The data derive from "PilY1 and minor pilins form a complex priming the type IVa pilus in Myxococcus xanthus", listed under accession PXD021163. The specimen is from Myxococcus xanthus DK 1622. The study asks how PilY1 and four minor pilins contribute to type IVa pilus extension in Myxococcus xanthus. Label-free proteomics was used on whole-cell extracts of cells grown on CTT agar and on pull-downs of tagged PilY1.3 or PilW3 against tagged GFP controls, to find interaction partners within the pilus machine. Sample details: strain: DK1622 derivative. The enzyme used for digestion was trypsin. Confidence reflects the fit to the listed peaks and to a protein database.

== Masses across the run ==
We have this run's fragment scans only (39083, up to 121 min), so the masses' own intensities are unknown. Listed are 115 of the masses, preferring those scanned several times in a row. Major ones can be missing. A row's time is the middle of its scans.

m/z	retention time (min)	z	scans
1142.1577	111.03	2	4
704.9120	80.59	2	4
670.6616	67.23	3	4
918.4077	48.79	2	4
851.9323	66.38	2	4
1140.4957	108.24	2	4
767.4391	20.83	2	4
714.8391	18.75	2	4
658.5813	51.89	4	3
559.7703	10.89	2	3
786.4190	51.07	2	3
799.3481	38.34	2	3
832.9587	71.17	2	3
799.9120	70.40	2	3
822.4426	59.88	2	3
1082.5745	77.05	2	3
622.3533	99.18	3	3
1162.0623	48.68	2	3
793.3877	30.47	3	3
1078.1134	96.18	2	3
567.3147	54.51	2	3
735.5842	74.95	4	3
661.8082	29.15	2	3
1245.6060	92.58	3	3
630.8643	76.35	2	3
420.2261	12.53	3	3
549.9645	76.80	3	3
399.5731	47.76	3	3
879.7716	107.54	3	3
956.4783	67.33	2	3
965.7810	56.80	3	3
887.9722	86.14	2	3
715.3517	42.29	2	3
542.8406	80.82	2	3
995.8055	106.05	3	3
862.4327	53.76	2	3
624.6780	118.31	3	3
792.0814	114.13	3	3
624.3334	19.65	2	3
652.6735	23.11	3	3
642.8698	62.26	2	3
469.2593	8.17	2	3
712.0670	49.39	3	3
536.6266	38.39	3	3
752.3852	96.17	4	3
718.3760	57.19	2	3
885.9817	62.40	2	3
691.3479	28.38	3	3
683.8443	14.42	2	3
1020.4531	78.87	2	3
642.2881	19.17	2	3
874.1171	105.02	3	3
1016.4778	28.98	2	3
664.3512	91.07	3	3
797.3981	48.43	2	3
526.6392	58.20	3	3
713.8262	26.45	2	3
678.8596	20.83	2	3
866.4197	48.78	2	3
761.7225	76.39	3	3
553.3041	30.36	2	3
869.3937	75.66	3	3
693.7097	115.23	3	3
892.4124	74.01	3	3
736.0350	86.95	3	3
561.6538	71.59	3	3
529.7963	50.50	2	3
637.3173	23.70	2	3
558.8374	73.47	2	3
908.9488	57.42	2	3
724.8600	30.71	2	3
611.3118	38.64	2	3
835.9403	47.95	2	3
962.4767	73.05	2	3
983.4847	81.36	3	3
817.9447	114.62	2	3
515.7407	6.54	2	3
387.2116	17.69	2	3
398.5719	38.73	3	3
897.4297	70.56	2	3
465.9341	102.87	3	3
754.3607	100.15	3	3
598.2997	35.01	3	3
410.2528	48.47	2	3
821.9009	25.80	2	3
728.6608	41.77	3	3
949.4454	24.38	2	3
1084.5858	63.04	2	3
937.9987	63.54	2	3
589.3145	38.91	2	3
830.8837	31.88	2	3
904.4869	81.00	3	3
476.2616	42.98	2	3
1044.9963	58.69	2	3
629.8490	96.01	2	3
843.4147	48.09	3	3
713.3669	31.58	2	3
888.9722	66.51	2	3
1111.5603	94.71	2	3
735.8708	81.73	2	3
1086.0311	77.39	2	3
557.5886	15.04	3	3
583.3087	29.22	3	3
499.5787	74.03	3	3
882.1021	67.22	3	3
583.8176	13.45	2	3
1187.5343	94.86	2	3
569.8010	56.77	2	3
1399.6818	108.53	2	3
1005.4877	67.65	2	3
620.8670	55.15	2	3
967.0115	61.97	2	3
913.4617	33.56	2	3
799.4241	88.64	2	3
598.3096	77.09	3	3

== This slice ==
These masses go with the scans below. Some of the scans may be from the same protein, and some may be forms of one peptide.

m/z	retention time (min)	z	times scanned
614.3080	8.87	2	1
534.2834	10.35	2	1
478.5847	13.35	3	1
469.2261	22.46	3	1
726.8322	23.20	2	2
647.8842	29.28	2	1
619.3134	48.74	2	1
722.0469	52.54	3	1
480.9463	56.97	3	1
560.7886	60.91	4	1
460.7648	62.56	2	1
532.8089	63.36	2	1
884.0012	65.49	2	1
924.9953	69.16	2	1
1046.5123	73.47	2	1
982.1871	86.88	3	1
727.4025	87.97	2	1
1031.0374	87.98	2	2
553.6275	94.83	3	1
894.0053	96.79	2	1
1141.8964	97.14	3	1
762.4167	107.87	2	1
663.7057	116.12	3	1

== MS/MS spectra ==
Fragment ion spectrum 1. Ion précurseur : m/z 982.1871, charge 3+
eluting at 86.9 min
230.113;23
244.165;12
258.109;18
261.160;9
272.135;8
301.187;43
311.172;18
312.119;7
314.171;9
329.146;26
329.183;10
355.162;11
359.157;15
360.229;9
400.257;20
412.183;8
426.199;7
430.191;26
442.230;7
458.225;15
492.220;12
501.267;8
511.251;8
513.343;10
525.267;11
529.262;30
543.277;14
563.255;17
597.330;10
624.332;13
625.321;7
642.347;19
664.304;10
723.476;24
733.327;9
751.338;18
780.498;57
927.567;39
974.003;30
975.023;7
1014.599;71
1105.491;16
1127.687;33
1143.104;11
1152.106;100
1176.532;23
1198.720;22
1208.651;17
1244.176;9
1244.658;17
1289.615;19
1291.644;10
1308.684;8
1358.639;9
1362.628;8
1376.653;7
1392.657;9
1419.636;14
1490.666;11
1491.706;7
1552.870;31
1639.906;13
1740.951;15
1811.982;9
Top candidate: VTQEALPAEGHATSPEQALSFGPLLVGPK
Match probability: 99%
From: Polyketide/non-ribosomal peptide synthetase (MXAN_2798, Q1D8K8)
What each peak is: 230.113 internal-TQ; 244.165 y2; 258.109 internal-QE; 301.187 y3; 311.172 b3-H2O; 314.171 internal-EAL; 329.146 internal-QEA; 329.183 b3; 355.162 internal-PEQ; 359.157 internal-TQE; 400.257 y4; 426.199 internal-PEQA; 430.191 internal-TQEA; 442.230 internal-QEAL; 458.225 b4; 492.220 internal-PAEGH; 501.267 a5; 511.251 b5-H2O; 513.343 y5; 529.262 b5; 563.255 internal-PAEGHA; 624.332 b6-H2O; 625.321 b6-NH3; 642.347 b6; 723.476 y7; 780.498 y8; 927.567 y9; 975.023 y19(2+); 1014.599 y10; 1127.687 y11; 1143.104 y23-H2O(2+); 1152.106 y23(2+); 1198.720 y12; 1208.651 y24(2+); 1244.176 y25(2+); 1308.684 y26(2+); 1552.870 y15; 1639.906 y16; 1740.951 y17; 1811.982 y18

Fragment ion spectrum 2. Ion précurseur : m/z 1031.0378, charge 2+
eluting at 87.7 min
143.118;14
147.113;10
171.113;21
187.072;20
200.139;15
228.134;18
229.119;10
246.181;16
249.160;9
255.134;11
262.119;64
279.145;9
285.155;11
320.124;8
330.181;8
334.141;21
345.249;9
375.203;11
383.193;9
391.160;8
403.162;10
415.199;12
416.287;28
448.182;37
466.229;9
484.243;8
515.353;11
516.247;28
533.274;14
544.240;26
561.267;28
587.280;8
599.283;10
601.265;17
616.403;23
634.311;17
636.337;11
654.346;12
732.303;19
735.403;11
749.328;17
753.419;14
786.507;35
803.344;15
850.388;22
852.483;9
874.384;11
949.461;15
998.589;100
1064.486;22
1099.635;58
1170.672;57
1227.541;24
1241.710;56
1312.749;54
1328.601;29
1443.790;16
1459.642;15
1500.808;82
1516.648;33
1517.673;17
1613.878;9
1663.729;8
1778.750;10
Top candidate: GEFNIGMAAATPDGLTVAVVK
Match probability: 99%
From: Dihydrolipoamide acetyltransferase component of pyruvate dehydrogenase complex (MXAN_4217, Q1D4N1)
What each peak is: 147.113 y1; 187.072 b2; 200.139 internal-NI-CO; 228.134 internal-NI; 246.181 y2; 262.119 internal-FN; 285.155 internal-NIG; 334.141 b3; 345.249 y3; 375.203 internal-FNI; 383.193 internal-PDGL; 391.160 internal-EFN; 416.287 y4; 448.182 b4; 484.243 internal-PDGLT; 515.353 y5; 533.274 a5; 544.240 b5-NH3; 561.267 b5; 601.265 b6-NH3; 616.403 y6; 732.303 b7-NH3; 749.328 b7; 786.507 y8; 803.344 b8-NH3; 874.384 b9-NH3; 998.589 y10; 1099.635 y11; 1170.672 y12; 1241.710 y13; 1312.749 y14; 1443.790 y15; 1500.808 y16
Likely co-fragmented peptide: GILDFGMTYDVTDATTGER [z=2] - 171.113 b2; 634.311 y6; 850.388 y8; 949.461 y9; 1064.486 y10; 1227.541 y11; 1328.601 y12; 1459.642 y13; 1516.648 y14; 1663.729 y15; 1778.750 y16

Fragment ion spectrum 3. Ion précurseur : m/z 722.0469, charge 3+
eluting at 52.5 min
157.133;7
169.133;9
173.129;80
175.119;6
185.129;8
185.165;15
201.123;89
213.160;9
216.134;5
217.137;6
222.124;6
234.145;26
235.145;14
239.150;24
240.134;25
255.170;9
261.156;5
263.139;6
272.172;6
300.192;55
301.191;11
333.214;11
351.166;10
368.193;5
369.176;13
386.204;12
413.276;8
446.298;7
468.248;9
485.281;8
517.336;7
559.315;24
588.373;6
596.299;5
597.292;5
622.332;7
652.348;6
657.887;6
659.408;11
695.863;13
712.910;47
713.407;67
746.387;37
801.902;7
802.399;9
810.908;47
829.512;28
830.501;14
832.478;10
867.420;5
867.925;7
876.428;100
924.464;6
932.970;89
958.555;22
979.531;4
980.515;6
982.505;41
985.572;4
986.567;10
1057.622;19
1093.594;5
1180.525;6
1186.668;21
Top candidate: SLVLMETSADREPLHNVPR
Match probability: 99%
From: Hydrolase, alpha/beta fold family (MXAN_7232, Q1CW78)
What each peak is: 173.129 a2; 175.119 y1; 185.165 internal-LV-CO; 201.123 b2; 213.160 internal-LV; 272.172 y2; 300.192 b3; 413.276 b4; 485.281 y4; 559.315 y9(2+); 652.348 y11(2+); 695.863 y12(2+); 746.387 y13(2+); 801.902 y14-H2O(2+); 802.399 y14-NH3(2+); 810.908 y14(2+); 832.478 y7; 867.420 y15-H2O(2+); 867.925 y15-H2O(2+) iso1; 876.428 y15(2+); 924.464 y16-NH3(2+); 932.970 y16(2+); 982.505 y17(2+)

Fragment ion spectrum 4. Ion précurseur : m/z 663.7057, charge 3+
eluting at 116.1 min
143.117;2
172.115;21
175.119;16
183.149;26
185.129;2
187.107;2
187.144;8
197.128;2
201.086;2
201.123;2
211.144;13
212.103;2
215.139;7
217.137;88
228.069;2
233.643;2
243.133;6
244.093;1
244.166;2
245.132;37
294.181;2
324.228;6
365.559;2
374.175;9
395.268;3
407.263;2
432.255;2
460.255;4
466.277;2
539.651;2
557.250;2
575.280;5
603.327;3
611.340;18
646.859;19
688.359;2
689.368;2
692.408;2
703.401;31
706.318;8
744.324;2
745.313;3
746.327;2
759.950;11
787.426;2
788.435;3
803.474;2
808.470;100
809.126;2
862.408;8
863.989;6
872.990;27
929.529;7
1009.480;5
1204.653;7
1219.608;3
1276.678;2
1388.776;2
Top candidate: MLEPILAPFREFLGTVR
Match probability: 99%
From: Polyketide/non-ribosomal peptide synthetase (MXAN_2798, Q1D8K8)
What each peak is: 175.119 y1; 183.149 internal-PI-CO; 185.129 internal-LA; 201.123 internal-TV; 211.144 internal-PI; 217.137 a2; 243.133 internal-LE; 245.132 b2; 324.228 internal-PIL; 374.175 b3; 395.268 internal-PILA; 432.255 y4; 611.340 y10(2+); 646.859 y11(2+); 692.408 y6; 703.401 y12(2+); 759.950 y13(2+); 808.470 y14(2+); 863.989 y15-H2O(2+); 872.990 y15(2+); 929.529 y16(2+); 1204.653 y10-NH3; 1388.776 y12-NH3
Likely co-fragmented peptide: TLSTALSVPLFGVMDAVDR [z=3] - 215.139 b2; 460.255 y4; 575.280 y5; 706.318 y6; 862.408 y8; 1009.480 y9; 1219.608 y11

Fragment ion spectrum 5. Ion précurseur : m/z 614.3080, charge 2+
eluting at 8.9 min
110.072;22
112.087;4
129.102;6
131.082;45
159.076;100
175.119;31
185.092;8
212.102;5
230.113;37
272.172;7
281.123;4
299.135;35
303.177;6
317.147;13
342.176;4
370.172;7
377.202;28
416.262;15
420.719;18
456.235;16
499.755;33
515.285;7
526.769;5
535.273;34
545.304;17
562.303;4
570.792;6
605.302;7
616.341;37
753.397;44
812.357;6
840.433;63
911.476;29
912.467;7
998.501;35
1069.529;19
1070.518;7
Top candidate: SAASASHAELQR
Match probability: 99%
From: Polyketide/non-ribosomal peptide synthetase (MXAN_2798, Q1D8K8)
What each peak is: 110.072 imm(H); 112.087 imm(R-NH3); 131.082 a2; 159.076 b2; 175.119 y1; 212.102 b3-H2O; 230.113 b3; 299.135 b4-H2O; 303.177 y2; 317.147 b4; 370.172 b5-H2O; 377.202 y6(2+); 416.262 y3; 420.719 y7(2+); 456.235 y8(2+); 499.755 y9(2+); 535.273 y10(2+); 545.304 y4; 570.792 y11(2+); 605.302 p-H2O(2+); 616.341 y5; 753.397 y6; 812.357 b9; 840.433 y7; 911.476 y8; 998.501 y9; 1069.529 y10

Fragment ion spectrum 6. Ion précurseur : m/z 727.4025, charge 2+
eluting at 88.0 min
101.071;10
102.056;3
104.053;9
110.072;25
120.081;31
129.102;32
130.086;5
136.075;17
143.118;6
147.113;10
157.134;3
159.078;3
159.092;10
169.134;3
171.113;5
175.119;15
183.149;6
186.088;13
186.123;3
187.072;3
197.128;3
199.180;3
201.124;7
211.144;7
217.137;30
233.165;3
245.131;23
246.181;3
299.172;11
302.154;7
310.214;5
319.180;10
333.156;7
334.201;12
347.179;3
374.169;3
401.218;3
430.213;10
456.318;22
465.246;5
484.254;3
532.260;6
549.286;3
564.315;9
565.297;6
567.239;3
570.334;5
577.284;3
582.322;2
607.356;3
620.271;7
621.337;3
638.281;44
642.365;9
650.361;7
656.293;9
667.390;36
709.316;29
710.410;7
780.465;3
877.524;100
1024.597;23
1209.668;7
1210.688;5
Top candidate: MLGQFPLPPLAGGR
Match probability: 99%
From: Uncharacterized protein (MXAN_5288, Q1D1N3)
What each peak is: 101.071 imm(Q); 104.053 imm(M); 120.081 imm(F); 143.118 internal-LG-CO; 171.113 internal-LG; 175.119 y1; 183.149 internal-PL-CO; 186.088 internal-GQ; 211.144 internal-PL; 217.137 a2; 245.131 b2; 299.172 internal-LGQ; 302.154 b3; 333.156 internal-GQF; 334.201 y7(2+); 430.213 b4; 549.286 a5; 570.334 y6; 577.284 b5; 650.361 y7-NH3; 667.390 y7; 780.465 y8; 877.524 y9; 1024.597 y10; 1209.668 y12

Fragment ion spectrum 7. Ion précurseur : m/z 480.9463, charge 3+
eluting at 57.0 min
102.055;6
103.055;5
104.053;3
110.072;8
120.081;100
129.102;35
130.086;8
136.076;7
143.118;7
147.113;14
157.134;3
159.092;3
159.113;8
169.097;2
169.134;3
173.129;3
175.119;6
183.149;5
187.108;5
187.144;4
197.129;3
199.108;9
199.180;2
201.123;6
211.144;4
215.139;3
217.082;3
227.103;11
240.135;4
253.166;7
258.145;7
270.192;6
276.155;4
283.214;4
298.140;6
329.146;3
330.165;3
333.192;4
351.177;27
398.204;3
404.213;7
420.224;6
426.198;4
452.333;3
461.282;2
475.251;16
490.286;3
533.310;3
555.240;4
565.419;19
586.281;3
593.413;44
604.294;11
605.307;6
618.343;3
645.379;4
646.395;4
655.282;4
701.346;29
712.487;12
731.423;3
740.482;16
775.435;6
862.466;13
Top candidate: LRPLLFPEAGAEK
Match probability: 99%
From: Polyketide/non-ribosomal peptide synthetase (MXAN_2798, Q1D8K8)
What each peak is: 102.055 imm(E); 120.081 imm(F); 129.102 y1-H2O; 130.086 y1-NH3; 147.113 y1; 175.119 b3-H2O(2+); 183.149 internal-PL-CO; 199.108 internal-PE-CO; 211.144 internal-PL; 227.103 internal-PE; 253.166 b2-NH3; 258.145 y2-H2O; 270.192 b2; 276.155 y2; 298.140 internal-PEA; 329.146 internal-EAGA; 330.165 y3-NH3; 351.177 y7(2+); 404.213 y4; 426.198 internal-PEAGA; 475.251 y5; 555.240 internal-PEAGAE; 565.419 a5; 586.281 y6-H2O; 593.413 b5; 604.294 y6; 701.346 y7; 712.487 a6; 740.482 b6
Likely co-fragmented peptide: VSELLSWK [z=2] - 187.108 b2; 333.192 y2; 420.224 y3; 533.310 y4; 646.395 y5; 775.435 y6; 862.466 y7

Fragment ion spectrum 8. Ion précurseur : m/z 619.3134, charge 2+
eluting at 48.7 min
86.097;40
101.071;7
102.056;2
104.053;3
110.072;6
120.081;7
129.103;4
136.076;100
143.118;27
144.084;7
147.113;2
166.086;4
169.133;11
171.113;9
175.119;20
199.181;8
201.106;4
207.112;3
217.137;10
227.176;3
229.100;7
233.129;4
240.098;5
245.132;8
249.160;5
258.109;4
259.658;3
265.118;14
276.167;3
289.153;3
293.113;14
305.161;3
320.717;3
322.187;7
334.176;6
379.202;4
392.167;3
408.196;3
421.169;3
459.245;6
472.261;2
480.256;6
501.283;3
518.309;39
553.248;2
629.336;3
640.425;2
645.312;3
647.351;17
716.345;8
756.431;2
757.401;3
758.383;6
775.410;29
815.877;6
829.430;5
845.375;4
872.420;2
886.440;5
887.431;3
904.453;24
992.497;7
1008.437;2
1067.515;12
Top candidate: GLYEQEPVFR
Match probability: 99%
From: Polyketide/non-ribosomal peptide synthetase (MXAN_2798, Q1D8K8)
What each peak is: 86.097 imm(L/I); 101.071 imm(Q); 102.056 imm(E); 120.081 imm(F); 136.076 imm(Y); 143.118 a2; 171.113 b2; 175.119 y1; 240.098 internal-EQ-H2O; 258.109 internal-EQ; 265.118 internal-YE-CO; 293.113 internal-YE; 305.161 y2-NH3; 322.187 y2; 334.176 b3; 379.202 y6-H2O(2+); 421.169 internal-YEQ; 501.283 y4-NH3; 518.309 y4; 629.336 y5-H2O; 647.351 y5; 757.401 y6-H2O; 758.383 y6-NH3; 775.410 y6; 886.440 y7-H2O; 887.431 y7-NH3; 904.453 y7; 1067.515 y8

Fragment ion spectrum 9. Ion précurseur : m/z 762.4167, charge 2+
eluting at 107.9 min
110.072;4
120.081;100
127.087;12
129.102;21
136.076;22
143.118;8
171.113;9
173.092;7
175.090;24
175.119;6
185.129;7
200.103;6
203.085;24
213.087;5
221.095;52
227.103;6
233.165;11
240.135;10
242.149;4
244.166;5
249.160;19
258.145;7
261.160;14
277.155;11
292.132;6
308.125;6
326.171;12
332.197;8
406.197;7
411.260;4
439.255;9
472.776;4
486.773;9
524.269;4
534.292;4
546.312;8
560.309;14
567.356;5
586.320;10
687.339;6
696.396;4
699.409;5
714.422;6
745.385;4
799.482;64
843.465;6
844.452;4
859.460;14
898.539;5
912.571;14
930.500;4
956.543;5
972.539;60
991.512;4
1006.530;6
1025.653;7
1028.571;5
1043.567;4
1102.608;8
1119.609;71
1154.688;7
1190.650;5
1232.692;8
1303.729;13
Top candidate: YLEKPDLLFLAMA
Match probability: 99%
From: Dihydrolipoamide acetyltransferase component of pyruvate dehydrogenase complex (MXAN_4217, Q1D4N1)
What each peak is: 120.081 imm(F); 136.076 imm(Y); 185.129 internal-LA; 203.085 y2-H2O; 213.087 internal-PD; 221.095 y2; 233.165 internal-LF-CO; 240.135 internal-EK-H2O; 249.160 a2; 258.145 internal-EK; 261.160 internal-LF; 277.155 b2; 292.132 y3; 326.171 internal-PDL; 332.197 internal-FLA; 406.197 b3; 439.255 internal-PDLL; 486.773 b8(2+); 534.292 b4; 560.309 b9(2+); 586.320 internal-PDLLF; 699.409 internal-PDLLFL; 859.460 b7; 972.539 b8; 1119.609 b9; 1232.692 b10; 1303.729 b11
Likely co-fragmented peptide: GLAQELLPPFIGIR [z=2] - 171.113 b2; 175.119 y1; 242.149 b3; 799.482 y7; 912.571 y8; 1025.653 y9; 1154.688 y10

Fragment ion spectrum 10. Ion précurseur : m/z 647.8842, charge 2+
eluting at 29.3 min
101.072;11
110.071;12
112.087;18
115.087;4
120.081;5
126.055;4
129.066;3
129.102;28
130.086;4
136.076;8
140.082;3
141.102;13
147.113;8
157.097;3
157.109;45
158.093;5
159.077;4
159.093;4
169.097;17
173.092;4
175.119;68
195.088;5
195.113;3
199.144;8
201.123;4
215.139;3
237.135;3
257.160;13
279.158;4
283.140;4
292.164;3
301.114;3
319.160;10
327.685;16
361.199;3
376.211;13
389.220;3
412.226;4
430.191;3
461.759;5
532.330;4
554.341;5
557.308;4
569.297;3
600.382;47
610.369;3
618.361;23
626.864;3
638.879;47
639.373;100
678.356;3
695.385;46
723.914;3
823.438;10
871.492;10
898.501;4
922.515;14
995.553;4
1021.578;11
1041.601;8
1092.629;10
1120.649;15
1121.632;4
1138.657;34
Top candidate: RPAVVGDQVVVR
Match probability: 99%
From: Dihydrolipoamide acetyltransferase component of pyruvate dehydrogenase complex (MXAN_4217, Q1D4N1)
What each peak is: 101.072 imm(Q); 112.087 imm(R-NH3); 129.102 internal-VG-CO; 141.102 internal-PA-CO; 157.097 internal-VG; 157.109 y1-H2O; 158.093 y1-NH3; 169.097 internal-PA; 175.119 y1; 199.144 internal-VV; 237.135 b2-NH3; 257.160 y2-NH3; 301.114 internal-GDQ; 412.226 b8(2+); 461.759 b9(2+); 600.382 y5; 638.879 p-H2O(2+); 639.373 p-NH3(2+); 678.356 b7-NH3; 695.385 b7; 823.438 b8; 871.492 y8; 922.515 b9; 1021.578 b10; 1041.601 y10; 1120.649 b11; 1121.632 y11-NH3; 1138.657 y11

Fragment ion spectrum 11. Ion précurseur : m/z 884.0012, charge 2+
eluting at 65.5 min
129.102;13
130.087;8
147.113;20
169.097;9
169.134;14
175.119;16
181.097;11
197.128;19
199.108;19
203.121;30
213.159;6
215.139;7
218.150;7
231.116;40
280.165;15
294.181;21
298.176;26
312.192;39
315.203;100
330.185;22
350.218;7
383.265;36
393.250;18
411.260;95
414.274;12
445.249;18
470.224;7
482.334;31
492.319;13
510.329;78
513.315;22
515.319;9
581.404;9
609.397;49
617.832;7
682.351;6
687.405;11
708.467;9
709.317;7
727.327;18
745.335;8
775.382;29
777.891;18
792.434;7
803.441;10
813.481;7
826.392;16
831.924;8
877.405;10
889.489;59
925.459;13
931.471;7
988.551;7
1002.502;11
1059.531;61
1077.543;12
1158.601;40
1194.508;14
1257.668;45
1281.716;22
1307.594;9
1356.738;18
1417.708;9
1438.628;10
Top candidate: VPTLVVVGAEDTATVPAK
Match probability: 99%
From: Hydrolase, alpha/beta fold family (MXAN_7232, Q1CW78)
What each peak is: 129.102 y1-H2O; 130.087 y1-NH3; 147.113 y1; 169.097 internal-PA; 169.134 a2; 181.097 internal-PT-H2O; 197.128 b2; 199.108 internal-PT; 213.159 internal-LV; 215.139 internal-TL; 218.150 y2; 280.165 b3-H2O; 294.181 internal-PTL-H2O; 298.176 b3; 312.192 internal-PTL; 315.203 y3; 383.265 a4; 393.250 b4-H2O; 411.260 b4; 414.274 y4; 482.334 a5; 492.319 b5-H2O; 510.329 b5; 515.319 y5; 581.404 a6; 609.397 b6; 687.405 y7; 708.467 b7; 931.471 y9; 1002.502 y10; 1059.531 y11; 1158.601 y12; 1257.668 y13; 1356.738 y14

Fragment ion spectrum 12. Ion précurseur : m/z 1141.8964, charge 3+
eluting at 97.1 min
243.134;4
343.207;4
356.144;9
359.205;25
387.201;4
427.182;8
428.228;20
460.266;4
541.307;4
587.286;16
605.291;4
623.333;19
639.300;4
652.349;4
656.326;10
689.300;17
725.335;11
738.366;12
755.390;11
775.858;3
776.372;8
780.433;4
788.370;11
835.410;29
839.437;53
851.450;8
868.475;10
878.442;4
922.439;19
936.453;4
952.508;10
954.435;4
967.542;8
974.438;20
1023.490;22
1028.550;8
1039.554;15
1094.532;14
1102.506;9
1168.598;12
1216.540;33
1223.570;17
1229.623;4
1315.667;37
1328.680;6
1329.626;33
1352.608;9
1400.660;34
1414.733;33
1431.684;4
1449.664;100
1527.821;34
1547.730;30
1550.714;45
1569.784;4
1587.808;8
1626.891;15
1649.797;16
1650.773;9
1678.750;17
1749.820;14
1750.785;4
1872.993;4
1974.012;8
Top candidate: FTKPTGPWISNVTGTWVTPEEATSPDYWVR via the M+1 peak
Match probability: 99%
From: Polyketide/non-ribosomal peptide synthetase (MXAN_2798, Q1D8K8)
What each peak is: 356.144 internal-PEE; 359.205 b3-H2O; 387.201 internal-WIS; 427.182 internal-PEEA; 460.266 y3; 623.333 y4; 652.349 internal-PTGPWI; 725.335 y12(2+); 738.366 y5; 775.858 y13(2+); 835.410 y6; 878.442 b16-H2O(2+); 922.439 y7; 1023.490 y8; 1028.550 b9; 1094.532 y9; 1223.570 y10; 1229.623 b11; 1328.680 b12; 1352.608 y11; 1400.660 b26(2+); 1449.664 y12; 1550.714 y13; 1569.784 b15-H2O; 1587.808 b15; 1649.797 y14; 1872.993 b17; 1974.012 b18

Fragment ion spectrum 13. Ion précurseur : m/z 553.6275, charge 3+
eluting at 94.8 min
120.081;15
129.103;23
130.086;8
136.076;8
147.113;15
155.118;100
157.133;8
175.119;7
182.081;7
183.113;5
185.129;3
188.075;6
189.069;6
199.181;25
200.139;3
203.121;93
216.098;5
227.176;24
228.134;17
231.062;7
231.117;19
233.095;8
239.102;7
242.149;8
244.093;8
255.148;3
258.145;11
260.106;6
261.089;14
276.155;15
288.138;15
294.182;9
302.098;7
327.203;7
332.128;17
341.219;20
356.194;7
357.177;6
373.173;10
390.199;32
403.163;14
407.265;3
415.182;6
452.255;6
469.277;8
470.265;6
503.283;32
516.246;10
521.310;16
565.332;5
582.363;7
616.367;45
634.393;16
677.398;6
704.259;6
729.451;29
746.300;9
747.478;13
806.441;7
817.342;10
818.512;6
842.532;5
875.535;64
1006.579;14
Top candidate: unidentified
A peptide near this m/z would explain some peaks: VMGAILNLFK [z=2] - 147.113 y1; 231.117 b2; 288.138 b3; 294.182 y2; 407.265 y3; 521.310 y4; 634.393 y5; 747.478 y6; 818.512 y7; 875.535 y8; 1006.579 y9

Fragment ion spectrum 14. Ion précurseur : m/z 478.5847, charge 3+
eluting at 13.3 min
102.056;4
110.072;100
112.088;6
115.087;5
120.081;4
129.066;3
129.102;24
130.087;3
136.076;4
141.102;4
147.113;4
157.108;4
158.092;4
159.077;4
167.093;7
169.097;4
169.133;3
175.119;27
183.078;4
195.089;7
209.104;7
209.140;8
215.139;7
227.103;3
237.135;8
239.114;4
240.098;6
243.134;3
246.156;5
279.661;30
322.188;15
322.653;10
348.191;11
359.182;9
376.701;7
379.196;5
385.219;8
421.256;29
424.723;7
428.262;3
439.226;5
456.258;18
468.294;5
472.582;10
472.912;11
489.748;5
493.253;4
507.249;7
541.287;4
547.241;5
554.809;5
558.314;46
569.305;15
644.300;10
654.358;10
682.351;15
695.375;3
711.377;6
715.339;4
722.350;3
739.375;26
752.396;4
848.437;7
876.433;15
Top candidate: RVEAPEGHHVFR
Match probability: 99%
From: Polyketide/non-ribosomal peptide synthetase (MXAN_2798, Q1D8K8)
What each peak is: 102.056 imm(E); 110.072 imm(H); 112.088 imm(R-NH3); 120.081 imm(F); 141.102 internal-AP-CO; 157.108 y1-H2O; 158.092 y1-NH3; 167.093 internal-GH-CO; 169.097 internal-AP; 175.119 y1; 195.089 internal-GH; 209.140 internal-HV-CO; 227.103 internal-PE; 237.135 internal-HV; 279.661 y4(2+); 322.188 y2; 348.191 y5(2+); 376.701 y6(2+); 385.219 b3; 421.256 y3; 428.262 a4; 439.226 b4-NH3; 456.258 b4; 472.582 p-H2O(3+); 472.912 p-NH3(3+); 489.748 y8(2+); 507.249 b9(2+); 541.287 y4-NH3; 558.314 y4; 654.358 a6; 682.351 b6; 695.375 y5; 711.377 a7; 722.350 b7-NH3; 739.375 b7; 752.396 y6; 848.437 a8; 876.433 b8

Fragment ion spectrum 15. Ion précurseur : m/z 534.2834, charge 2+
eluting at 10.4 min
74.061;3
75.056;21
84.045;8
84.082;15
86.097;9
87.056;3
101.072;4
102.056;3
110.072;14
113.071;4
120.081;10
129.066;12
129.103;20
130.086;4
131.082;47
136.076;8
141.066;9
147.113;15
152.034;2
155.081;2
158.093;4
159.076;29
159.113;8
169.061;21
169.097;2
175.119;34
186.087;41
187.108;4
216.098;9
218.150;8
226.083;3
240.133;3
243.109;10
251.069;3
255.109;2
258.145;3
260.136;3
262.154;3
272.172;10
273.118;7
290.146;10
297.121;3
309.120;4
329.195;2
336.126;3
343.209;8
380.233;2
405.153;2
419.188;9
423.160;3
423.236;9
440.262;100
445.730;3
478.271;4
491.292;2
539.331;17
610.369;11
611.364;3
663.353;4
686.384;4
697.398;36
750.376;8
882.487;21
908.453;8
Top candidate: GQGQSAVPPAR
Match probability: 99%
From: Hydrolase, alpha/beta fold family (MXAN_7232, Q1CW78)
What each peak is: 84.045 imm(Q-NH3); 101.072 imm(Q); 158.093 a2; 169.061 b2-NH3; 169.097 internal-PA; 175.119 y1; 186.087 b2; 226.083 b3-NH3; 240.133 internal-SAV-H2O; 243.109 b3; 255.109 internal-GQS-H2O; 258.145 internal-SAV; 273.118 internal-GQS; 343.209 y3; 423.236 y4-NH3; 440.262 y4; 539.331 y5; 610.369 y6; 697.398 y7; 882.487 y9
Likely co-fragmented peptide: SAGTSGQLM(+15.99)AK [z=2] - 147.113 y1; 159.076 b2; 216.098 b3; 218.150 y2; 478.271 y4; 663.353 y6; 908.453 y9

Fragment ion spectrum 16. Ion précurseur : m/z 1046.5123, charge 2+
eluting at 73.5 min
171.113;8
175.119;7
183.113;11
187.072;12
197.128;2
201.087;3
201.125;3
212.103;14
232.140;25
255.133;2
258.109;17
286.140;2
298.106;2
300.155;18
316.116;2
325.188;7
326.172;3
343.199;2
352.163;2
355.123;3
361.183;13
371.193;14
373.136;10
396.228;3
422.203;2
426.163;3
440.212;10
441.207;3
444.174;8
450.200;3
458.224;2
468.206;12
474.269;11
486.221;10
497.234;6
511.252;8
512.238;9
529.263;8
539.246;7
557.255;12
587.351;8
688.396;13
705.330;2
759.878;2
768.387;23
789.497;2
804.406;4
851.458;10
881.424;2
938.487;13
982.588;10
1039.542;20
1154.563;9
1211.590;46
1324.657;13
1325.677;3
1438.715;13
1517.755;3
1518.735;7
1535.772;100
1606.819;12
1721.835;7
Top candidate: LGEADAPNLGDTSYTLLEGR
Match probability: 99%
From: Polyketide/non-ribosomal peptide synthetase (MXAN_2798, Q1D8K8)
What each peak is: 171.113 b2; 175.119 y1; 187.072 internal-GE; 201.087 internal-EA; 212.103 internal-PN; 232.140 y2; 258.109 internal-GEA; 286.140 internal-LGD; 300.155 b3; 316.116 internal-EAD; 325.188 internal-PNL; 343.199 a4; 361.183 y3; 371.193 b4; 373.136 internal-GEAD; 458.224 a5; 468.206 b5-H2O; 474.269 y4; 486.221 b5; 497.234 internal-PNLGD; 529.263 a6; 539.246 b6-H2O; 557.255 b6; 587.351 y5; 688.396 y6; 759.878 y14-NH3(2+); 768.387 y14(2+); 851.458 y7; 881.424 b9; 938.487 y8; 1039.542 y9; 1154.563 y10; 1211.590 y11; 1324.657 y12; 1438.715 y13; 1517.755 y14-H2O; 1518.735 y14-NH3; 1535.772 y14; 1606.819 y15; 1721.835 y16

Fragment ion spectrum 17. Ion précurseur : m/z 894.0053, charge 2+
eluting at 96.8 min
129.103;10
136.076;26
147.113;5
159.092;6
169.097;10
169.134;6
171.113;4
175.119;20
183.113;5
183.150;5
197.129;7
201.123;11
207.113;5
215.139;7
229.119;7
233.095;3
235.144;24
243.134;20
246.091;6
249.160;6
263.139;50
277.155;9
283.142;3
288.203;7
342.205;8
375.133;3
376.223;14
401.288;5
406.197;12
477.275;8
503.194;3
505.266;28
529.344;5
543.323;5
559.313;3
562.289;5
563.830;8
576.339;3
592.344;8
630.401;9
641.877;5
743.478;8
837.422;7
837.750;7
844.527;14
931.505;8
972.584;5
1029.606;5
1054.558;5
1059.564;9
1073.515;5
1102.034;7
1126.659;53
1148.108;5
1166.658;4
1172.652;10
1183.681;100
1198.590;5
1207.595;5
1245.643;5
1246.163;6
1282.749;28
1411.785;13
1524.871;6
Top candidate: VYLEVGPGQTLTQLLR
Match probability: 99%
From: Polyketide/non-ribosomal peptide synthetase (MXAN_2798, Q1D8K8)
What each peak is: 136.076 imm(Y); 175.119 y1; 197.129 internal-TL-H2O; 201.123 internal-EV-CO; 215.139 internal-TL; 229.119 internal-EV; 235.144 a2; 243.134 internal-LE; 249.160 internal-YL-CO; 263.139 b2; 277.155 internal-YL; 283.142 internal-PGQ; 288.203 y2; 342.205 internal-LEV; 376.223 b3; 401.288 y3; 406.197 internal-YLE; 477.275 a4; 505.266 b4; 529.344 y4; 563.830 y10(2+); 592.344 y11(2+); 641.877 y12(2+); 743.478 y6; 844.527 y7; 972.584 y8; 1029.606 y9; 1126.659 y10; 1166.658 y11-NH3; 1183.681 y11; 1282.749 y12; 1411.785 y13; 1524.871 y14
Likely co-fragmented peptide: NMEQILQGSLMPALSR [z=2] - 246.091 b2; 375.133 b3; 503.194 b4; 543.323 y5; 931.505 y9; 1059.564 y10; 1172.652 y11

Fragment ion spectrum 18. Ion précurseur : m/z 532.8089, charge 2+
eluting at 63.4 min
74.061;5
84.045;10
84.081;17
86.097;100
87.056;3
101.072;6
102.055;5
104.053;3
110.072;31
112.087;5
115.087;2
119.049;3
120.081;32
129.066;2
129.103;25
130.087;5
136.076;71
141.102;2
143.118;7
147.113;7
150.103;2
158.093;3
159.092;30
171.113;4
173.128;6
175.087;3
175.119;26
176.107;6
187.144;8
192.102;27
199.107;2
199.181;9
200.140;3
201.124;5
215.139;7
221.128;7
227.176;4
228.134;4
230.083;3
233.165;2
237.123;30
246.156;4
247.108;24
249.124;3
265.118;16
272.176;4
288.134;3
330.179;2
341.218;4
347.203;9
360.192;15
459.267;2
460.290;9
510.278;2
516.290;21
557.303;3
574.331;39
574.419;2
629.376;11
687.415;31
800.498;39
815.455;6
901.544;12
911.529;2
Top candidate: YTLLNLTAR
Match probability: 99%
From: Hydrolase, alpha/beta fold family (MXAN_7232, Q1CW78)
What each peak is: 74.061 imm(T); 86.097 imm(L/I); 87.056 imm(N); 112.087 imm(R-NH3); 136.076 imm(Y); 158.093 y1-NH3; 175.119 y1; 187.144 internal-TL-CO; 199.181 internal-LL-CO; 200.140 internal-LN-CO; 215.139 internal-TL; 227.176 internal-LL; 228.134 internal-LN; 237.123 a2; 246.156 y2; 247.108 b2-H2O; 265.118 b2; 330.179 y3-NH3; 341.218 internal-LLN; 347.203 y3; 360.192 b3-H2O; 460.290 y4; 557.303 y5-NH3; 574.331 y5; 687.415 y6; 800.498 y7; 901.544 y8

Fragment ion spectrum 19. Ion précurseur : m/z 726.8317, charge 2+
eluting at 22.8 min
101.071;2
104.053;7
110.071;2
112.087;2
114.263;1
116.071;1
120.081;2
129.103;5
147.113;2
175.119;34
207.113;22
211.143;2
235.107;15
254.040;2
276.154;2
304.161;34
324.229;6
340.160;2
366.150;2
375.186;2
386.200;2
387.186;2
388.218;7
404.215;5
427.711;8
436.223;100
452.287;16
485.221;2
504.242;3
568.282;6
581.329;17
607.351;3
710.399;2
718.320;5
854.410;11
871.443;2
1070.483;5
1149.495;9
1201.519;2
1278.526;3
Top candidate: SFMTDPNRAEER
Match probability: 99%
From: Hydrolase, alpha/beta fold family (MXAN_7232, Q1CW78)
What each peak is: 104.053 imm(M); 112.087 imm(R-NH3); 120.081 imm(F); 175.119 y1; 207.113 a2; 235.107 b2; 304.161 y2; 366.150 b3; 427.711 y7-NH3(2+); 436.223 y7(2+); 485.221 y8-NH3(2+); 504.242 y4; 568.282 internal-PNRAE; 718.320 p-NH3(2+); 854.410 y7-NH3; 871.443 y7; 1070.483 y9-NH3; 1149.495 b10; 1201.519 y10-NH3

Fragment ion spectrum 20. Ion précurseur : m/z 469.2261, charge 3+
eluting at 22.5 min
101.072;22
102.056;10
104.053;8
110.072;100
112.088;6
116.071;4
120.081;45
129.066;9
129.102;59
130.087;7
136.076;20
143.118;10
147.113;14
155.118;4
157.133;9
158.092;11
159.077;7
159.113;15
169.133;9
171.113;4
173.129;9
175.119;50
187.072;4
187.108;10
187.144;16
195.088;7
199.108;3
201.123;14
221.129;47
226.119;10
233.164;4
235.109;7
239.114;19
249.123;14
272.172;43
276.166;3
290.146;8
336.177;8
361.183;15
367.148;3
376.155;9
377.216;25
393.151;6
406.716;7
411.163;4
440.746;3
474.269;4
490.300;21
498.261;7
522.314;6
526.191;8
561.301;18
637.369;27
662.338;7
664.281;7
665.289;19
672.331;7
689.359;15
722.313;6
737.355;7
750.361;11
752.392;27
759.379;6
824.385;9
Top candidate: HTGN(+0.98)DKDFLTTR
Match probability: 98%
From: Polyketide/non-ribosomal peptide synthetase (MXAN_2798, Q1D8K8)
What each peak is: 110.072 imm(H); 112.088 imm(R-NH3); 120.081 imm(F); 158.092 y1-NH3; 175.119 y1; 239.114 b2; 276.166 y2; 376.155 b7-H2O(2+); 377.216 y3; 393.151 b4-H2O; 411.163 b4; 440.746 y7(2+); 490.300 y4; 498.261 y8(2+); 526.191 b5; 637.369 y5; 752.392 y6

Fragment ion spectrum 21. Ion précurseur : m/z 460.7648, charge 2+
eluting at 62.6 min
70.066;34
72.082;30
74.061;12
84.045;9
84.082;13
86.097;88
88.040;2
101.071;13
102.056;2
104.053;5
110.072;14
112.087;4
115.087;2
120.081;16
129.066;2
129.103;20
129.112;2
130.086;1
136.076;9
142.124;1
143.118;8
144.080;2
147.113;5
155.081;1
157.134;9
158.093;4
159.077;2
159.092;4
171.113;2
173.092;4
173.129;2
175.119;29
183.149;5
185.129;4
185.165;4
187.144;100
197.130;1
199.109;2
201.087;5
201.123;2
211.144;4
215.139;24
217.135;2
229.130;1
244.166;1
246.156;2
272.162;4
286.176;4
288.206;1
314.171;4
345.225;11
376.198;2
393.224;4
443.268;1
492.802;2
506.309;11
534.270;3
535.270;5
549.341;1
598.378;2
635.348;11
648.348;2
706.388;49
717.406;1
Top candidate: TLAELFAR
Match probability: 99%
From: Polyketide/non-ribosomal peptide synthetase (MXAN_2798, Q1D8K8)
What each peak is: 74.061 a1; 84.045 imm(E-H2O); 86.097 imm(L/I); 102.056 imm(E); 112.087 imm(R-NH3); 120.081 imm(F); 157.134 internal-LA-CO; 158.093 y1-NH3; 173.092 internal-AE-CO; 175.119 y1; 185.129 internal-LA; 187.144 a2; 197.130 b2-H2O; 201.087 internal-AE; 215.139 b2; 229.130 y2-NH3; 246.156 y2; 286.176 b3; 314.171 internal-LAE; 376.198 y3-NH3; 393.224 y3; 506.309 y4; 635.348 y5; 706.388 y6

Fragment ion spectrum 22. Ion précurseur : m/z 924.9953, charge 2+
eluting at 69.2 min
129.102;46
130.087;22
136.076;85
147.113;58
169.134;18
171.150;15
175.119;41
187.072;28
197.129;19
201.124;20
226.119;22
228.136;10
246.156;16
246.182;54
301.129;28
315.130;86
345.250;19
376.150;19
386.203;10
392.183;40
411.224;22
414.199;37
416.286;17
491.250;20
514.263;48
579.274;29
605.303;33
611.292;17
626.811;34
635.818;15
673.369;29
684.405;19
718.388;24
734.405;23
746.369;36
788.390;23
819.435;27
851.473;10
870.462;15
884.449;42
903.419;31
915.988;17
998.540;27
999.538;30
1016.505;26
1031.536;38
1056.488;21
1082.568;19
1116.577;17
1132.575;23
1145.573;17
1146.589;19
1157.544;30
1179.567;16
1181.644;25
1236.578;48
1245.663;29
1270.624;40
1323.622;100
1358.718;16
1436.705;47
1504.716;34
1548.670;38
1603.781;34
Top candidate: RLEDALADGDTIYAVVK
Match probability: 90%
From: Polyketide/non-ribosomal peptide synthetase (MXAN_2798, Q1D8K8)
What each peak is: 129.102 y1-H2O; 130.087 y1-NH3; 136.076 imm(Y); 147.113 y1; 246.182 y2; 345.250 y3; 416.286 y4; 514.263 b4; 579.274 b11(2+); 626.811 b12-H2O(2+); 635.818 b12(2+); 884.449 b8; 915.988 p-H2O(2+); 1056.488 b10; 1157.544 b11; 1270.624 b12; 1504.716 b14; 1603.781 b15

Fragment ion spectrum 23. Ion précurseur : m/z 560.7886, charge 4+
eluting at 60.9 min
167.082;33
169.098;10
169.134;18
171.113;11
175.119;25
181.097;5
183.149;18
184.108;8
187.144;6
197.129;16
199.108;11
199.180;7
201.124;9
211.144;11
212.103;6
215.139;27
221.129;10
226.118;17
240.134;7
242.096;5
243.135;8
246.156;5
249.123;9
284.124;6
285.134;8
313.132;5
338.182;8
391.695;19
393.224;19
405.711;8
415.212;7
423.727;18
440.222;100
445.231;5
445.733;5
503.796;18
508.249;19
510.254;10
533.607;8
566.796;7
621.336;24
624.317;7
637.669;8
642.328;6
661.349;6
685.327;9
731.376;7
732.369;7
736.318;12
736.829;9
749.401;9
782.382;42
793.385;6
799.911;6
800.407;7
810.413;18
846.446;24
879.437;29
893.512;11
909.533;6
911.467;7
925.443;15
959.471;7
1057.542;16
Top candidate: QMAPTLHFEKPNPQIDFAR
Match probability: 99%
From: Polyketide/non-ribosomal peptide synthetase (MXAN_2798, Q1D8K8)
What each peak is: 175.119 y1; 242.096 b2-H2O; 246.156 y2; 313.132 b3-H2O; 393.224 y3; 415.212 y7-NH3(2+); 423.727 y7(2+); 508.249 y4; 533.607 y13(3+); 621.336 y5; 624.317 b6-H2O; 642.328 b6; 731.376 y12(2+); 732.369 y6-NH3; 749.401 y6; 799.911 y13(2+); 800.407 y13(2+) iso1; 846.446 y7; 1057.542 y9

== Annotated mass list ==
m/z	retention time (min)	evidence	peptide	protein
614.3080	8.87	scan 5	SAASASHAELQR	Polyketide/non-ribosomal peptide synthetase (Q1D8K8)
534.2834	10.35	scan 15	GQGQSAVPPAR	Hydrolase, alpha/beta fold family (Q1CW78)
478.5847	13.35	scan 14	RVEAPEGHHVFR	Polyketide/non-ribosomal peptide synthetase (Q1D8K8)
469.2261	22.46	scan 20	HTGN(+0.98)DKDFLTTR	Polyketide/non-ribosomal peptide synthetase (Q1D8K8)
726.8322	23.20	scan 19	SFMTDPNRAEER	Hydrolase, alpha/beta fold family (Q1CW78)
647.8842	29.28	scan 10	RPAVVGDQVVVR	Dihydrolipoamide acetyltransferase component of pyruvate dehydrogenase complex (Q1D4N1)
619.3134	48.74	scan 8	GLYEQEPVFR	Polyketide/non-ribosomal peptide synthetase (Q1D8K8)
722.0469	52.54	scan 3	SLVLMETSADREPLHNVPR	Hydrolase, alpha/beta fold family (Q1CW78)
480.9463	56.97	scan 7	LRPLLFPEAGAEK	Polyketide/non-ribosomal peptide synthetase (Q1D8K8)
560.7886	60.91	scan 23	QMAPTLHFEKPNPQIDFAR	Polyketide/non-ribosomal peptide synthetase (Q1D8K8)
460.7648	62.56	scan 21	TLAELFAR	Polyketide/non-ribosomal peptide synthetase (Q1D8K8)
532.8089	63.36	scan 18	YTLLNLTAR	Hydrolase, alpha/beta fold family (Q1CW78)
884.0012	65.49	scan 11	VPTLVVVGAEDTATVPAK	Hydrolase, alpha/beta fold family (Q1CW78)
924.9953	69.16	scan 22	RLEDALADGDTIYAVVK	Polyketide/non-ribosomal peptide synthetase (Q1D8K8)
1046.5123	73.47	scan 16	LGEADAPNLGDTSYTLLEGR	Polyketide/non-ribosomal peptide synthetase (Q1D8K8)
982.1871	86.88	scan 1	VTQEALPAEGHATSPEQALSFGPLLVGPK	Polyketide/non-ribosomal peptide synthetase (Q1D8K8)
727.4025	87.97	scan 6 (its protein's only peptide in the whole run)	MLGQFPLPPLAGGR	Uncharacterized protein (Q1D1N3) (rests on one peptide)
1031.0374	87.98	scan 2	GEFNIGMAAATPDGLTVAVVK	Dihydrolipoamide acetyltransferase component of pyruvate dehydrogenase complex (Q1D4N1)
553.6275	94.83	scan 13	unlabelled	-
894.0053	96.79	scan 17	VYLEVGPGQTLTQLLR	Polyketide/non-ribosomal peptide synthetase (Q1D8K8)
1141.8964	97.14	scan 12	FTKPTGPWISNVTGTWVTPEEATSPDYWVR via the M+1 peak	Polyketide/non-ribosomal peptide synthetase (Q1D8K8)
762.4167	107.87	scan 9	YLEKPDLLFLAMA	Dihydrolipoamide acetyltransferase component of pyruvate dehydrogenase complex (Q1D4N1)
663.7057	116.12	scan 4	MLEPILAPFREFLGTVR	Polyketide/non-ribosomal peptide synthetase (Q1D8K8)

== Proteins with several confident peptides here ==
- Scans 1, 4, 5, 7, 8, 12, 14, 16, 17, 20, 21, 22 and 23: 13 peptides of Polyketide/non-ribosomal peptide synthetase (MXAN_2798, Q1D8K8). These scans cover residues 156-167, 259-275, 382-400, 477-496, 554-563, 581-593, 736-782, 804-819, 1051-1079, 1159-1166, 1178-1189 and 1351-1362 of its 2088 residues.
- Scans 2, 9 and 10: 3 peptides of Dihydrolipoamide acetyltransferase component of pyruvate dehydrogenase complex (MXAN_4217, Q1D4N1). These scans cover residues 275-295, 364-375 and 404-416 of its 416 residues.
- Scans 3, 11, 15, 18 and 19: 5 peptides of Hydrolase, alpha/beta fold family (MXAN_7232, Q1CW78). These scans cover residues 56-66, 114-141, 160-171 and 207-224 of its 275 residues.